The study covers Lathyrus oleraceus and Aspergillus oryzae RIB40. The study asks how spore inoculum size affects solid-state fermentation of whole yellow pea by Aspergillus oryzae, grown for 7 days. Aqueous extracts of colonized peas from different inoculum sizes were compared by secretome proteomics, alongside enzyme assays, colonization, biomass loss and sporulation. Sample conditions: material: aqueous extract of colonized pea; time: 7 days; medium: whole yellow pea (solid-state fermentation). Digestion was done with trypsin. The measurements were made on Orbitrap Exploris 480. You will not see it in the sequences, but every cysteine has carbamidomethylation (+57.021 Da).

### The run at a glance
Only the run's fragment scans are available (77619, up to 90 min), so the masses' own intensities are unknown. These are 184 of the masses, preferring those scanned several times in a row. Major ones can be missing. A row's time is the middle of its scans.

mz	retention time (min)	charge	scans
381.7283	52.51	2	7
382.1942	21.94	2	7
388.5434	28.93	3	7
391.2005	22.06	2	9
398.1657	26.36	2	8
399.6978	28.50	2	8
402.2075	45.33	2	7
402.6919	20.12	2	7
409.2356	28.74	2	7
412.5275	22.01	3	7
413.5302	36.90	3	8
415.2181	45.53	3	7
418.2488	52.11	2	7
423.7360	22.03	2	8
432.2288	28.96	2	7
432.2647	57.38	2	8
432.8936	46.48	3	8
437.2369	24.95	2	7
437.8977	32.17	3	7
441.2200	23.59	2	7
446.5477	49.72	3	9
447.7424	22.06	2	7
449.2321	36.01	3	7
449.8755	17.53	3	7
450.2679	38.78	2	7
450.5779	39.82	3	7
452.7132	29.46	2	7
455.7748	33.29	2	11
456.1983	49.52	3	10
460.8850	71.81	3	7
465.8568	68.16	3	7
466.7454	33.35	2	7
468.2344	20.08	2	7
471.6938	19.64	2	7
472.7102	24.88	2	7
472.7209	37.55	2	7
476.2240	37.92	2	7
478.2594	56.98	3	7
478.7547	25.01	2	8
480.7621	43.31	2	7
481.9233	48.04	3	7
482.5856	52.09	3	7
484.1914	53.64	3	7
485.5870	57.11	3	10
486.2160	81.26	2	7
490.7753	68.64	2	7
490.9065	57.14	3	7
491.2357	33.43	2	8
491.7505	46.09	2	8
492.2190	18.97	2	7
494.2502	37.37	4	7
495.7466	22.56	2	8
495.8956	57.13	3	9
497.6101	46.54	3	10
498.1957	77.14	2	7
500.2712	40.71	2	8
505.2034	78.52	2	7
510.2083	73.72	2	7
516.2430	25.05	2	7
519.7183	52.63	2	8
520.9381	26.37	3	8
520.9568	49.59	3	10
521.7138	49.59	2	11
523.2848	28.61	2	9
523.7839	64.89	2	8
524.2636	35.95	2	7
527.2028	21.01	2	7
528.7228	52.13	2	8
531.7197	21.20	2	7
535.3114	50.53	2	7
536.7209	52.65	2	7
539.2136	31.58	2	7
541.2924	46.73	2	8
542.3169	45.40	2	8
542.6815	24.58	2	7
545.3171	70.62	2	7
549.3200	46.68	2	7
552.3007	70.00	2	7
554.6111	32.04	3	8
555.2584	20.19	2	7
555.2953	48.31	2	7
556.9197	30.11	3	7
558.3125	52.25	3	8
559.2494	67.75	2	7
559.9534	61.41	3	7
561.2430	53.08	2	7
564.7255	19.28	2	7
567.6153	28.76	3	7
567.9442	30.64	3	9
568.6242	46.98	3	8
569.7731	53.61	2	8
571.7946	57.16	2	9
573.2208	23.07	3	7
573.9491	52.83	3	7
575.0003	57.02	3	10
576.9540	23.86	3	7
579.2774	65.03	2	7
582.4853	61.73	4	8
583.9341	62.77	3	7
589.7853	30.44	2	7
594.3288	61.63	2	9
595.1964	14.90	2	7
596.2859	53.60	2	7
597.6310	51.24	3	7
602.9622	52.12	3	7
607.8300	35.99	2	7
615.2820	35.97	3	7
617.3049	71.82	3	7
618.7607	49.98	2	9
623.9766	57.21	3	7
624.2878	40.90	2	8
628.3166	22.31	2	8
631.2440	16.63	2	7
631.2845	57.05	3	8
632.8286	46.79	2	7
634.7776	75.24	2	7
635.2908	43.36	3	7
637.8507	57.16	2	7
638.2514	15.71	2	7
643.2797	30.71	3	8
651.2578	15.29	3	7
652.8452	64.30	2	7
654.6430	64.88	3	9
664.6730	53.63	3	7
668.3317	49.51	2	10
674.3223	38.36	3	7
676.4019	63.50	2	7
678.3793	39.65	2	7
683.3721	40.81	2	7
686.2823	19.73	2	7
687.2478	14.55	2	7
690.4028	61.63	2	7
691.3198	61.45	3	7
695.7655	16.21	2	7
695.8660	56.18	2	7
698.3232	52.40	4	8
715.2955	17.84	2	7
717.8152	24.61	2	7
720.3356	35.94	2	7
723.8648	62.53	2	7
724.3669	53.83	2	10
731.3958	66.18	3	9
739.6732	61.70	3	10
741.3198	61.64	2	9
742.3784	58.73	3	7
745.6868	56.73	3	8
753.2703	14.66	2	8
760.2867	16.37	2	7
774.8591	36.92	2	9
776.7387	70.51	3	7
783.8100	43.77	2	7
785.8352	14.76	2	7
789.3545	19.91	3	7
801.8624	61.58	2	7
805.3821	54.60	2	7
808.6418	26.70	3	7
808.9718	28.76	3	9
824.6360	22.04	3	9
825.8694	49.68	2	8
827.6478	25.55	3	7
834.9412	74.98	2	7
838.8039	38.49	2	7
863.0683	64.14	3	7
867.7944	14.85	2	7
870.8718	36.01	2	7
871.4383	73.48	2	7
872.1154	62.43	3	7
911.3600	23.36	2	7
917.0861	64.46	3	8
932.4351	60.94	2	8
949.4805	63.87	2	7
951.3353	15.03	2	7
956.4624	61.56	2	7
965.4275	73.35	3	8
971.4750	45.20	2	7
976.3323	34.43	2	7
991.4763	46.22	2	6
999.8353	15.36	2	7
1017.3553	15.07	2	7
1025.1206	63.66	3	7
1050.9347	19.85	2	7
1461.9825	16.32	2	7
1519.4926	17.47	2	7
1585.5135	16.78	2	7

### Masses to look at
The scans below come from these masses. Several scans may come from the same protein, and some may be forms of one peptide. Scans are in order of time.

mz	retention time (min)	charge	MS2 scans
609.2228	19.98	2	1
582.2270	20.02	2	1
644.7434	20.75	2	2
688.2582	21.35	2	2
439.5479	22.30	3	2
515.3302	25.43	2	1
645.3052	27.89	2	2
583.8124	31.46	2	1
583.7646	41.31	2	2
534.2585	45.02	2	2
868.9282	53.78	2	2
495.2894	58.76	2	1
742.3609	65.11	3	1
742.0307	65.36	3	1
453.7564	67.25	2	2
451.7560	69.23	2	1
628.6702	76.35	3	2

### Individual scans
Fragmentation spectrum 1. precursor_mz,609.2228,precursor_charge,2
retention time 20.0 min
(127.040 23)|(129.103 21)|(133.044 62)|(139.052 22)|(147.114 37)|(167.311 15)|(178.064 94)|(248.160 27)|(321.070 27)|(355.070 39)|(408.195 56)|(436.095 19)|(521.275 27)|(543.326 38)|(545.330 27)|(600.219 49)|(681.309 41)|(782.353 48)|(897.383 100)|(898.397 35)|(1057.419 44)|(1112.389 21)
Explained peaks: 147.114: y1 +K, 248.160: y2 +T, 408.195: y3 +C, 521.275: y4 +L, 681.309: y5 +C, 782.353: y6 +T, 897.383: y7 +D, 1057.419: y8 +C, 321.070: b2 +CC, 436.095: b3 +D, 129.103: y1-H2O, 133.044: a1, 600.219: parent-H2O++
Best hit: CCDTCLCTK (prob. 0.99)
From: Seed trypsin/chymotrypsin inhibitor IVB (P56679, Pisum sativum) (or a close relative)

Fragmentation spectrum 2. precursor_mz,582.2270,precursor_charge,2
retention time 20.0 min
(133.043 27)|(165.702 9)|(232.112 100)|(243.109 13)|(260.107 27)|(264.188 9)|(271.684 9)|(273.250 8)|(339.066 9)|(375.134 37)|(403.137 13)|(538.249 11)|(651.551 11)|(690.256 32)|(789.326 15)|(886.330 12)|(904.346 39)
Explained peaks: 243.109: y2 +HS, 403.137: y3 +C, 690.256: y6 +GET, 789.326: y7 +V, 904.346: y8 +D, 260.107: b2 +CV, 375.134: b3 +D, 886.330: y8-H2O, 133.043: a1, 232.112: a2
Best hit: CVDVGETCHS (prob. 0.99)
From: Seed trypsin/chymotrypsin inhibitor IVB (P56679, Pisum sativum) (or a close relative)

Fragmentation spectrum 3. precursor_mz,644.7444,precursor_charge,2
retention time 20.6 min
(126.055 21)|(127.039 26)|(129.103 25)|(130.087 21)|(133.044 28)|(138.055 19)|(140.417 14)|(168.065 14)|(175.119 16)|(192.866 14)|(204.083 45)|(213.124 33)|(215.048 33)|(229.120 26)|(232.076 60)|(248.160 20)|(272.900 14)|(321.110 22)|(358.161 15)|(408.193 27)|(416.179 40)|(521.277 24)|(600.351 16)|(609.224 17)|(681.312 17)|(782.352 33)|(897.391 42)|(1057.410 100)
Relative to scan 1, the neutral mass is about 71.04 Da heavier. Recurring here: that scan's y2, y3, y4, y5, y6, y7 and y8.
Explained peaks: 248.160: y2 +TK, 408.193: y3 +C, 521.277: y4 +L, 681.312: y5 +C, 782.352: y6 +T, 897.391: y7 +D, 1057.410: y8 +C, 609.224: y9++ +C, 232.076: b2 +AC, 129.103: y1-H2O, 130.087: y1-NH3, 204.083: a2, 133.044: immonium C(cam)
Best hit: ACCDTCLCTK (prob. 0.99)
From: Seed trypsin/chymotrypsin inhibitor IVB (P56679, Pisum sativum) (or a close relative)

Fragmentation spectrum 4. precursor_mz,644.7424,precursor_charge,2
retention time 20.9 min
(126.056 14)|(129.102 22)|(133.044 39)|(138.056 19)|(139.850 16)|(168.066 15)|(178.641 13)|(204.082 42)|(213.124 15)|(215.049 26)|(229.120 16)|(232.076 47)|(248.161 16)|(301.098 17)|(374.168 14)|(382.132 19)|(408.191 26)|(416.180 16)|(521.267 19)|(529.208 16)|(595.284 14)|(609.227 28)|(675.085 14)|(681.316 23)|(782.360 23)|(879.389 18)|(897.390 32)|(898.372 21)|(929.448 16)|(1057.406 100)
Same precursor as scan 3 and at about the same time. Recurring here: scan 3's y2, y3, y4, y5, y6, y7, y8 and y9++.
Explained peaks: 248.161: y2 +TK, 408.191: y3 +C, 521.267: y4 +L, 681.316: y5 +C, 782.360: y6 +T, 897.390: y7 +D, 1057.406: y8 +C, 529.208: y8++, 609.227: y9++ +C, 232.076: b2 +AC, 129.102: y1-H2O, 204.082: a2, 133.044: immonium C(cam)
Best hit: ACCDTCLCTK (prob. 0.99)
From: Seed trypsin/chymotrypsin inhibitor IVB (P56679, Pisum sativum) (or a close relative)

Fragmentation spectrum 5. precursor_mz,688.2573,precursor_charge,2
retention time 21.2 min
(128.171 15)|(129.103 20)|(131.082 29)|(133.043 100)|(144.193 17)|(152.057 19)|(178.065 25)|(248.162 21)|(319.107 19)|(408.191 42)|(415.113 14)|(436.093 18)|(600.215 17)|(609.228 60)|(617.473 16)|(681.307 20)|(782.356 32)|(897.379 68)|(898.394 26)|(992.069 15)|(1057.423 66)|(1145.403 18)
Relative to scan 3, this peptide measures about 87.03 Da heavier. The peaks in common include that scan's y2, y3, y5, y6, y7, y8 and y9++. Moved by the same mass: scan 3's b2 to 319.107 (b3 here).
Explained peaks: 248.162: y2 +TK, 408.191: y3 +C, 681.307: y5 +CL, 782.356: y6 +T, 897.379: y7 +D, 1057.423: y8 +C, 609.228: y9++ +C, 319.107: b3 +SAC, 129.103: y1-H2O, 600.215: y9-H2O++, 131.082: a2, 133.043: immonium C(cam)
Best hit: SACCDTCLCTK (prob. 0.99)
From: Seed trypsin/chymotrypsin inhibitor IVB (P56679, Pisum sativum) (or a close relative)

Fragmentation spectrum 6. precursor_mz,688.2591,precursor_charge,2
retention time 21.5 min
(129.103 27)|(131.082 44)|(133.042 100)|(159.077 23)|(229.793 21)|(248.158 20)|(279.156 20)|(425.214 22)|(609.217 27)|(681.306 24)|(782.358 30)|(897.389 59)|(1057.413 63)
The same precursor as scan 5 and at about the same time. Shared peaks include that scan's y2, y5, y6, y7, y8 and y9++.
Explained peaks: 248.158: y2 +TK, 681.306: y5 +CLC, 782.358: y6 +T, 897.389: y7 +D, 1057.413: y8 +C, 609.217: y9++ +C, 159.077: b2 +SA, 129.103: y1-H2O, 131.082: a2, 133.042: immonium C(cam)
Best hit: SACCDTCLCTK (prob. 0.99)
From: Seed trypsin/chymotrypsin inhibitor IVB (P56679, Pisum sativum) (or a close relative)

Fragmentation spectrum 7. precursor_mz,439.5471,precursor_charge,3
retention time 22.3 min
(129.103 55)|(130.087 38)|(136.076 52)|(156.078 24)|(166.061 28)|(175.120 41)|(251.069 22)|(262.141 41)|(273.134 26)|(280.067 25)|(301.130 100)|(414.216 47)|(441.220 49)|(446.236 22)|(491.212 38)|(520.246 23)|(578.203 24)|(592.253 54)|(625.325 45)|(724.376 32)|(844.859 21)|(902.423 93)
Explained peaks: 262.141: y2 +DK, 491.212: y4 +ND, 592.253: y5 +T, 902.423: y8 +PNV, 520.246: y9++ +H, 414.216: b3 +IYH, 724.376: b6 +PNV, 129.103: y1-H2O, 130.087: y1-NH3, 273.134: int(YH-CO), 301.130: int(YH), 136.076: immonium Y
Best hit: IYHPNVTNDDK with an M+1 precursor (prob. 0.99)
From: E2 ubiquitin-conjugating enzyme (AO090012000837, Q2UBW4)

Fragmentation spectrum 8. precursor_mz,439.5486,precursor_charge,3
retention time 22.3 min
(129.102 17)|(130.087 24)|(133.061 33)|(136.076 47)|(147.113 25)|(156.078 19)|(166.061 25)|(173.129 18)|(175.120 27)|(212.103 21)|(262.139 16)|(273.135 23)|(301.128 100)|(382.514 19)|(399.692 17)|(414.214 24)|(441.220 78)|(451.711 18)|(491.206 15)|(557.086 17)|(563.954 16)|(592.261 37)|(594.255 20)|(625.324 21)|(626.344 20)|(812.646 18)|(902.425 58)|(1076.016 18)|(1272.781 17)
Explained peaks: 147.113: y1 +K, 262.139: y2 +D, 491.206: y4 +ND, 592.261: y5 +T, 902.425: y8 +PNV, 451.711: y8++, 414.214: b3 +IYH, 129.102: y1-H2O, 130.087: y1-NH3, 136.076: immonium Y
Best hit: IYHPNVTNDDK with an M+1 precursor (prob. 0.99)
From: E2 ubiquitin-conjugating enzyme (AO090012000837, Q2UBW4)

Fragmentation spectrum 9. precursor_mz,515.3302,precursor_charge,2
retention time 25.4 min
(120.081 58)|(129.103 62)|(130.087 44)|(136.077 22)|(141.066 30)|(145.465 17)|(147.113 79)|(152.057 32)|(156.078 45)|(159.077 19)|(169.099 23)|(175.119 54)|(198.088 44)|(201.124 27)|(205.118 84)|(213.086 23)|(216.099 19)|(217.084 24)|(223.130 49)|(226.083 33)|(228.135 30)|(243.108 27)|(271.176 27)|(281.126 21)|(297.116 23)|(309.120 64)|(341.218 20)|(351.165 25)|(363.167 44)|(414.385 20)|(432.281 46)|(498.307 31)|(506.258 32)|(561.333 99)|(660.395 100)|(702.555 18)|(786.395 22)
Explained peaks: none made
Best hit: no reliable match

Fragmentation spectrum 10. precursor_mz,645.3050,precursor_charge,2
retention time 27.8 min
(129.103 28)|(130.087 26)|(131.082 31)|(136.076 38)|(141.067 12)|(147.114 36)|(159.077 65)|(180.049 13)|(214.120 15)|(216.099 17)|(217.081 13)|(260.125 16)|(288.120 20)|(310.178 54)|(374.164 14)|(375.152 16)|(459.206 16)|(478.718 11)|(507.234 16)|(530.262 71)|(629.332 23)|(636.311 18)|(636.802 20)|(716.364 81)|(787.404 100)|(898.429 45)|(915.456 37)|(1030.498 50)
Explained peaks: 147.114: y1 +K, 310.178: y2 +Y, 530.262: y4 +GY, 629.332: y5 +V, 716.364: y6 +S, 787.404: y7 +A, 915.456: y8 +Q, 1030.498: y9 +D, 159.077: b2 +TG, 260.125: b3 +T, 375.152: b4 +D, 129.103: y1-H2O, 130.087: y1-NH3, 898.429: y8-NH3, 507.234: y9-NH3++, 141.067: b2-H2O, 131.082: a2, 217.081: int(TD), 136.076: immonium Y
Best hit: TGTDQASVGYYK (prob. 0.99)
From: DNA, SC010 (AO090010000486, Q2TWN6)

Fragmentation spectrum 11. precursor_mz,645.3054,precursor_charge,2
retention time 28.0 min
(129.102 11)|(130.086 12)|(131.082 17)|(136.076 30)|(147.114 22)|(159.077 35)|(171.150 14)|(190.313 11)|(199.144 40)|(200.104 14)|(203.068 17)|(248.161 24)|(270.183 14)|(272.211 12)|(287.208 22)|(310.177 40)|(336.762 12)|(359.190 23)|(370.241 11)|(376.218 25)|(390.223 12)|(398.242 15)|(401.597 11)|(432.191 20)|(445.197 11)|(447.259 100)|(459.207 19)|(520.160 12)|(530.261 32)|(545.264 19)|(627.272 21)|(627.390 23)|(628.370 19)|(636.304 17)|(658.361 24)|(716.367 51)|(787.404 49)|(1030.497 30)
The same precursor as scan 10 and at about the same time. Shared peaks include scan 10's b2, y1, y2, y4, y6, y7 and y9.
Explained peaks: 147.114: y1 +K, 310.177: y2 +Y, 530.261: y4 +GY, 716.367: y6 +SV, 787.404: y7 +A, 1030.497: y9 +DQ, 159.077: b2 +TG, 129.102: y1-H2O, 130.086: y1-NH3, 131.082: a2, 636.304: parent-H2O++, 136.076: immonium Y
Best hit: TGTDQASVGYYK (prob. 0.99)
From: DNA, SC010 (AO090010000486, Q2TWN6)

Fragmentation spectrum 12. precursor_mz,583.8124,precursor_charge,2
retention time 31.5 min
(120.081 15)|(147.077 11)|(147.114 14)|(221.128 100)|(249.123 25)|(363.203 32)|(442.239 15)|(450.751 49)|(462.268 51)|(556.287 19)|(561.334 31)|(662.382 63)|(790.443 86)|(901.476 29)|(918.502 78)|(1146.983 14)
Explained peaks: 363.203: y3 +TSR, 462.268: y4 +V, 561.334: y5 +V, 662.382: y6 +T, 790.443: y7 +Q, 918.502: y8 +Q, 249.123: b2 +TF, 901.476: y8-NH3, 450.751: y8-H2O++, 221.128: a2, 120.081: immonium F
Best hit: TFQQTVVTSR (prob. 0.99)
From: DNA, SC010 (AO090010000486, Q2TWN6)

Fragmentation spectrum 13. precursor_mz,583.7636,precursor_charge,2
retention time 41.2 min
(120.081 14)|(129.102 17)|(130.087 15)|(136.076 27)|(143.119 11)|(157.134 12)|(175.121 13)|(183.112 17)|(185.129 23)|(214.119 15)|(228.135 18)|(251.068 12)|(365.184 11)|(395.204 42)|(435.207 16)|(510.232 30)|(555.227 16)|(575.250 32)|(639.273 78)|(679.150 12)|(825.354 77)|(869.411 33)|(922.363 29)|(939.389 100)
Explained peaks: 175.121: y1 +R, 395.204: y3 +GY, 510.232: y4 +D, 639.273: y5 +E, 825.354: y6 +W, 939.389: y7 +N, 228.135: b3 +GAV, 922.363: y7-NH3, 575.250: parent-NH3++, 214.119: int(VN), 136.076: immonium Y
Best hit: GAVNWEDGYR (prob. 0.99)
From: DNA, SC010 (AO090010000486, Q2TWN6)

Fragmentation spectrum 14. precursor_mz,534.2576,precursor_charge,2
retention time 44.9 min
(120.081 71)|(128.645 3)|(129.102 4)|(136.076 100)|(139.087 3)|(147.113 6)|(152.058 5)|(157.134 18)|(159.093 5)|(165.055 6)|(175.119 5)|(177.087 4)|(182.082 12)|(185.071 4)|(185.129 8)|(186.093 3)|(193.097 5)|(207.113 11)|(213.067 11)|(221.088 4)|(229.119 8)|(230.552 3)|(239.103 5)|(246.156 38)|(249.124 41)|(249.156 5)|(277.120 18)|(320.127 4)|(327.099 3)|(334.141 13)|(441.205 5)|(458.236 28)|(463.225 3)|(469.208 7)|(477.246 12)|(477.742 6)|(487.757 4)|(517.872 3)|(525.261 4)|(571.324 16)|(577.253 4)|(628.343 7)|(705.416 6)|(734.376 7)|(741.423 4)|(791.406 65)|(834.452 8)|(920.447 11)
Explained peaks: 175.119: y1 +R, 246.156: y2 +A, 458.236: y4 +PD, 571.324: y5 +L, 734.376: y6 +Y, 791.406: y7 +G, 920.447: y8 +E, 277.120: b2 +FE, 334.141: b3 +G, 441.205: y4-NH3, 249.124: a2, 525.261: parent-H2O++, 120.081: immonium F, 136.076: immonium Y
Best hit: FEGYLPDAR (prob. 0.90)
From: DNA, SC010 (AO090010000486, Q2TWN6)

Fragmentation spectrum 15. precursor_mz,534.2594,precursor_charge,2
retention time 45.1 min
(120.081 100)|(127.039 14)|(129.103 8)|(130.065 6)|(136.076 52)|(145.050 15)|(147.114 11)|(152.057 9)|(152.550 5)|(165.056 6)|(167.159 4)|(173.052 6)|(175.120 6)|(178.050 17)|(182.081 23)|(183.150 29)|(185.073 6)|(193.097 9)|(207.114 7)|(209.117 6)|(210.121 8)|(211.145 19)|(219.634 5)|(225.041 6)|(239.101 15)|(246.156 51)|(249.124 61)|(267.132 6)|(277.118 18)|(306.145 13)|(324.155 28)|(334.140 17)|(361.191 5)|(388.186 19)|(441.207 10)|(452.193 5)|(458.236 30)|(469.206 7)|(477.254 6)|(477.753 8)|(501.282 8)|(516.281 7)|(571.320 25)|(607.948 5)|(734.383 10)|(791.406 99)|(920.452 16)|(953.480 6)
The same precursor as scan 14 and at about the same time. Shared peaks include that scan's b3, y1, y2, y4, y5, y6, y7 and y8.
Explained peaks: 175.120: y1 +R, 246.156: y2 +A, 458.236: y4 +PD, 571.320: y5 +L, 734.383: y6 +Y, 791.406: y7 +G, 920.452: y8 +E, 277.118: b2 +FE, 334.140: b3 +G, 441.207: y4-NH3, 249.124: a2, 306.145: a3, 183.150: int(LP-CO), 211.145: int(LP), 120.081: immonium F, 136.076: immonium Y
Best hit: FEGYLPDAR (prob. 0.99)
From: DNA, SC010 (AO090010000486, Q2TWN6)

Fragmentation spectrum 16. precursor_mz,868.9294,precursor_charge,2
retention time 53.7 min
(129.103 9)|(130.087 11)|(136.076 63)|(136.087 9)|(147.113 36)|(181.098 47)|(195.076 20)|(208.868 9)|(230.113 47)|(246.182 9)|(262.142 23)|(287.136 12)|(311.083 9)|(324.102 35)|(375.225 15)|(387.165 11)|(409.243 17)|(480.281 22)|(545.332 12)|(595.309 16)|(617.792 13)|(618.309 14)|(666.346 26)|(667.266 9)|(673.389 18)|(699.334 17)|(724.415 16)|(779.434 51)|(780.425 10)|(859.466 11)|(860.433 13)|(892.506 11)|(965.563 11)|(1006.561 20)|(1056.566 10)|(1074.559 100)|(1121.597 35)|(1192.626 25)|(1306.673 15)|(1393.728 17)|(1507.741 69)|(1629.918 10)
Explained peaks: 147.113: y1 +K, 246.182: y2 +V, 409.243: y3 +Y, 480.281: y4 +A, 595.309: y5 +D, 666.346: y6 +A, 779.434: y7 +L, 892.506: y8 +I, 1006.561: y9 +N, 1121.597: y10 +D, 1192.626: y11 +A, 1306.673: y12 +N, 1507.741: y15 +GGS, 230.113: b2 +TQ, 287.136: b3 +G, 129.103: y1-H2O, 130.087: y1-NH3, 136.076: immonium Y
Best hit: TQGGSNADNILADAYVK (prob. 0.99)
From: DNA, SC010 (AO090010000486, Q2TWN6)

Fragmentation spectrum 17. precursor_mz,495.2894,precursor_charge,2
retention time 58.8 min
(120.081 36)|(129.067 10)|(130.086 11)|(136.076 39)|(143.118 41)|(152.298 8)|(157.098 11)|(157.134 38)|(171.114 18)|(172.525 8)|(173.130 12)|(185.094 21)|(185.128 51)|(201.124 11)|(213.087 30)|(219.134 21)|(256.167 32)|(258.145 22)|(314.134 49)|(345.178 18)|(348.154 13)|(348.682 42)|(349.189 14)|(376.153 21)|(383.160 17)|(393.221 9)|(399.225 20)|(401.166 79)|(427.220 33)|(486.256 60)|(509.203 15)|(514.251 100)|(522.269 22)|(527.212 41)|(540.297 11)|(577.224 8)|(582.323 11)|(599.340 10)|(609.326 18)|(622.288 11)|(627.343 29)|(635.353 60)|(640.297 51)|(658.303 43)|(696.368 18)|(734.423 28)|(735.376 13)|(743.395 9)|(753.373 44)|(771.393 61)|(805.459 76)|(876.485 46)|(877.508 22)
Explained peaks: 522.269: y4, 635.353: y5 +L, 734.423: y6 +V, 805.459: y7 +A, 185.128: b2 +IA, 256.167: b3 +A, 157.134: a2, 348.154: int(EFA), 120.081: immonium F
Best hit: IAAVLEFAR (prob. 0.99)
From: E2 ubiquitin-conjugating enzyme (AO090012000837, Q2UBW4)

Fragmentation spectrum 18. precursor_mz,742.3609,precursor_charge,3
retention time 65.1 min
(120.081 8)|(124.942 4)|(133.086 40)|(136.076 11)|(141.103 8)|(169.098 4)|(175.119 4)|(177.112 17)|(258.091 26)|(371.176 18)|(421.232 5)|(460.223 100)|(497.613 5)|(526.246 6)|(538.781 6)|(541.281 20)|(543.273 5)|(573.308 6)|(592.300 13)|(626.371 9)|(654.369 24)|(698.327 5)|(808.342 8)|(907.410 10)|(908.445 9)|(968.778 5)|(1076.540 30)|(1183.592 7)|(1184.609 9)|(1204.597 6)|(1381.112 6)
Explained peaks: 175.119: y1 +R, 908.445: y7, 1076.540: y9 +PA, 538.781: y9++, 1204.597: y10 +Q, 808.342: b7, 907.410: b8 +V, 136.076: immonium Y
Best hit: CSTALM[+15.9949]QVLQPAAYEEQIR with an M+1 precursor (prob. 0.90)
From: DNA, SC010 (AO090010000486, Q2TWN6)

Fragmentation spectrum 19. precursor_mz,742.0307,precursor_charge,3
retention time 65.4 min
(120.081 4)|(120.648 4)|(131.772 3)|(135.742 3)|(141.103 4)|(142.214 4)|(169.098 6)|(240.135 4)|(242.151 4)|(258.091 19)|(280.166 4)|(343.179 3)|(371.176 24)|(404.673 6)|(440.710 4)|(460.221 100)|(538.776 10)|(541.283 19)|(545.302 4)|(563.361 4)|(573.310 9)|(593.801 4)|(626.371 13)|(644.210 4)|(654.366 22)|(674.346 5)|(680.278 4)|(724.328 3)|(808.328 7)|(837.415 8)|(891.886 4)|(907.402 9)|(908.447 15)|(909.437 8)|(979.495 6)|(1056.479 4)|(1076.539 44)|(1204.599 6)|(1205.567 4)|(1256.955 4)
Explained peaks: 545.302: y4, 674.346: y5 +E, 837.415: y6 +Y, 908.447: y7 +A, 979.495: y8 +A, 1076.539: y9 +P, 538.776: y9++, 1204.599: y10 +Q, 680.278: b6, 808.328: b7 +Q, 907.402: b8 +V, 593.801: y10-H2O++, 240.135: int(PAA), 460.221: int(ALM[+15.9949]Q)
Best hit: CSTALM[+15.9949]QVLQPAAYEEQIR (prob. 0.99)
From: DNA, SC010 (AO090010000486, Q2TWN6)

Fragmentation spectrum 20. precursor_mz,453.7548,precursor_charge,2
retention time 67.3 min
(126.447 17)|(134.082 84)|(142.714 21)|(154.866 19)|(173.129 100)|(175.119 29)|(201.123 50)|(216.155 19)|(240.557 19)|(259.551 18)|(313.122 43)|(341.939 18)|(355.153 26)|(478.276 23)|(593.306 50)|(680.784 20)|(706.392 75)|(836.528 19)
Explained peaks: 175.119: y1 +R, 478.276: y3 +IW[+3.9949], 593.306: y4 +D, 706.392: y5 +I, 201.123: b2 +SL, 173.129: a2
Best hit: SLIDIW[+3.9949]R (prob. 0.90)
From: DNA, SC010 (AO090010000486, Q2TWN6)

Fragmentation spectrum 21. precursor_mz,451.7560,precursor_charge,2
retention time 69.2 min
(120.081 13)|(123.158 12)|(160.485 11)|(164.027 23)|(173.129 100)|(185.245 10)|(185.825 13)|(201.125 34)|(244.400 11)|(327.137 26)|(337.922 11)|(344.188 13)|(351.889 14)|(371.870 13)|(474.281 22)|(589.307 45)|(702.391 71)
Compared with scan 20, the neutral mass is about 4.00 Da lighter. Shared peaks include that scan's b2. Shifted by that mass: scan 20's y3 to 474.281, y4 to 589.307, y5 to 702.391.
Explained peaks: 474.281: y3 +IWR, 589.307: y4 +D, 702.391: y5 +I, 201.125: b2 +SL, 173.129: a2
Best hit: SLIDIWR (prob. 0.95)
From: DNA, SC010 (AO090010000486, Q2TWN6)

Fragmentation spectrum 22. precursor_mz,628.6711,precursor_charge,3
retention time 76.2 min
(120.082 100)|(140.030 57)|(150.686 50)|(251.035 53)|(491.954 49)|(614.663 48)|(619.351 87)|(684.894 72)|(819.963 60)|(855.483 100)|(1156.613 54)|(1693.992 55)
Explained peaks: 619.351: y5, 855.483: y7 +HV, 1156.613: y10 +DVS, 684.894: y12++ +LV, 819.963: y15++ +GNV, 120.082: immonium F
Best hit: GSTGNVLVDVSHVLPSFR (prob. 0.90)
From: DNA, SC010 (AO090010000486, Q2TWN6)

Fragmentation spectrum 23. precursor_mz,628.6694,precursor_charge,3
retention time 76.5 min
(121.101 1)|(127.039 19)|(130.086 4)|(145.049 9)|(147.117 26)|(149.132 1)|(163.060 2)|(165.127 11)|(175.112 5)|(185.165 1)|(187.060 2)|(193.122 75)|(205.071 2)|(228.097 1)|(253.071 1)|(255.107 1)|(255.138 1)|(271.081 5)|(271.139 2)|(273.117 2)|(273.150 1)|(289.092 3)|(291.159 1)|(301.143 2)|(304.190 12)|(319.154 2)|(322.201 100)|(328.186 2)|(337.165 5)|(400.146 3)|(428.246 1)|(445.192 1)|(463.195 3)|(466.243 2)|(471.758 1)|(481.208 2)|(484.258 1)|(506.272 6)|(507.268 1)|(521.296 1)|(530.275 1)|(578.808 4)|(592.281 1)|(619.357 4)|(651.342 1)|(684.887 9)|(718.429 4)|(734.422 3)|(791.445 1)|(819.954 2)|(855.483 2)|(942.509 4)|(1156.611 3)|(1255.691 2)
The same precursor as scan 22 and at about the same time. The peaks in common include that scan's y5, y7, y10, y12++ and y15++.
Explained peaks: 506.272: y4, 619.357: y5 +L, 718.429: y6 +V, 855.483: y7 +H, 428.246: y7++, 942.509: y8 +S, 471.758: y8++, 521.296: y9++ +V, 1156.611: y10 +D, 578.808: y10++, 1255.691: y11 +V, 684.887: y12++ +L, 734.422: y13++ +V, 791.445: y14++ +N, 819.954: y15++ +G, 228.097: b3-H2O, 400.146: b5-NH3
Best hit: GSTGNVLVDVSHVLPSFR (prob. 0.90)
From: DNA, SC010 (AO090010000486, Q2TWN6)

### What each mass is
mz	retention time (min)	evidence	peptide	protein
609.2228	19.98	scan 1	CCDTCLCTK	Seed trypsin/chymotrypsin inhibitor IVB (P56679) (or a close relative)
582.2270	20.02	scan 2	CVDVGETCHS	Seed trypsin/chymotrypsin inhibitor IVB (P56679) (or a close relative)
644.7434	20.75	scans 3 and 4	ACCDTCLCTK	Seed trypsin/chymotrypsin inhibitor IVB (P56679) (or a close relative)
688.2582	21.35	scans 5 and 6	SACCDTCLCTK	Seed trypsin/chymotrypsin inhibitor IVB (P56679) (or a close relative)
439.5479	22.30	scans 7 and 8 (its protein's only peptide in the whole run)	IYHPNVTNDDK with an M+1 precursor	E2 ubiquitin-conjugating enzyme (Q2UBW4) (rests on one peptide)
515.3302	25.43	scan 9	unlabelled	-
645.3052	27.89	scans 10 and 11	TGTDQASVGYYK	DNA, SC010 (Q2TWN6)
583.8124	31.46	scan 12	TFQQTVVTSR	DNA, SC010 (Q2TWN6)
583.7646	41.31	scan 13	GAVNWEDGYR	DNA, SC010 (Q2TWN6)
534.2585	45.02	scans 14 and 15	FEGYLPDAR	DNA, SC010 (Q2TWN6)
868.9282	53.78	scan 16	TQGGSNADNILADAYVK	DNA, SC010 (Q2TWN6)
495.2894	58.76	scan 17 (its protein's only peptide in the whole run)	IAAVLEFAR	E2 ubiquitin-conjugating enzyme (Q2UBW4) (rests on one peptide)
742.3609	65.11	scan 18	CSTALM[+15.9949]QVLQPAAYEEQIR with an M+1 precursor	DNA, SC010 (Q2TWN6)
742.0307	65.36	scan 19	CSTALM[+15.9949]QVLQPAAYEEQIR	DNA, SC010 (Q2TWN6)
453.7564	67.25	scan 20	SLIDIW[+3.9949]R	DNA, SC010 (Q2TWN6)
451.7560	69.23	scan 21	SLIDIWR	DNA, SC010 (Q2TWN6)
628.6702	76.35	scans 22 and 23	GSTGNVLVDVSHVLPSFR	DNA, SC010 (Q2TWN6)

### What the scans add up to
- Scans 1, 2, 3, 4, 5 and 6: 4 peptides of Seed trypsin/chymotrypsin inhibitor IVB (P56679, Pisum sativum). These scans cover residues 6-16 and 24-33 of its 72 residues. Each could also come from a close relative.
- Scans 7, 8 and 17: 2 peptides of E2 ubiquitin-conjugating enzyme (AO090012000837, Q2UBW4). These scans cover residues 74-84 and 103-111 of its 152 residues.
- Scans 10, 11, 12, 13, 14, 15, 16, 18, 19, 20, 21, 22 and 23: 8 peptides of DNA, SC010 (AO090010000486, Q2TWN6). These scans cover residues 113-124, 151-168, 253-262, 359-393, 401-417 and 421-430 of its 761 residues.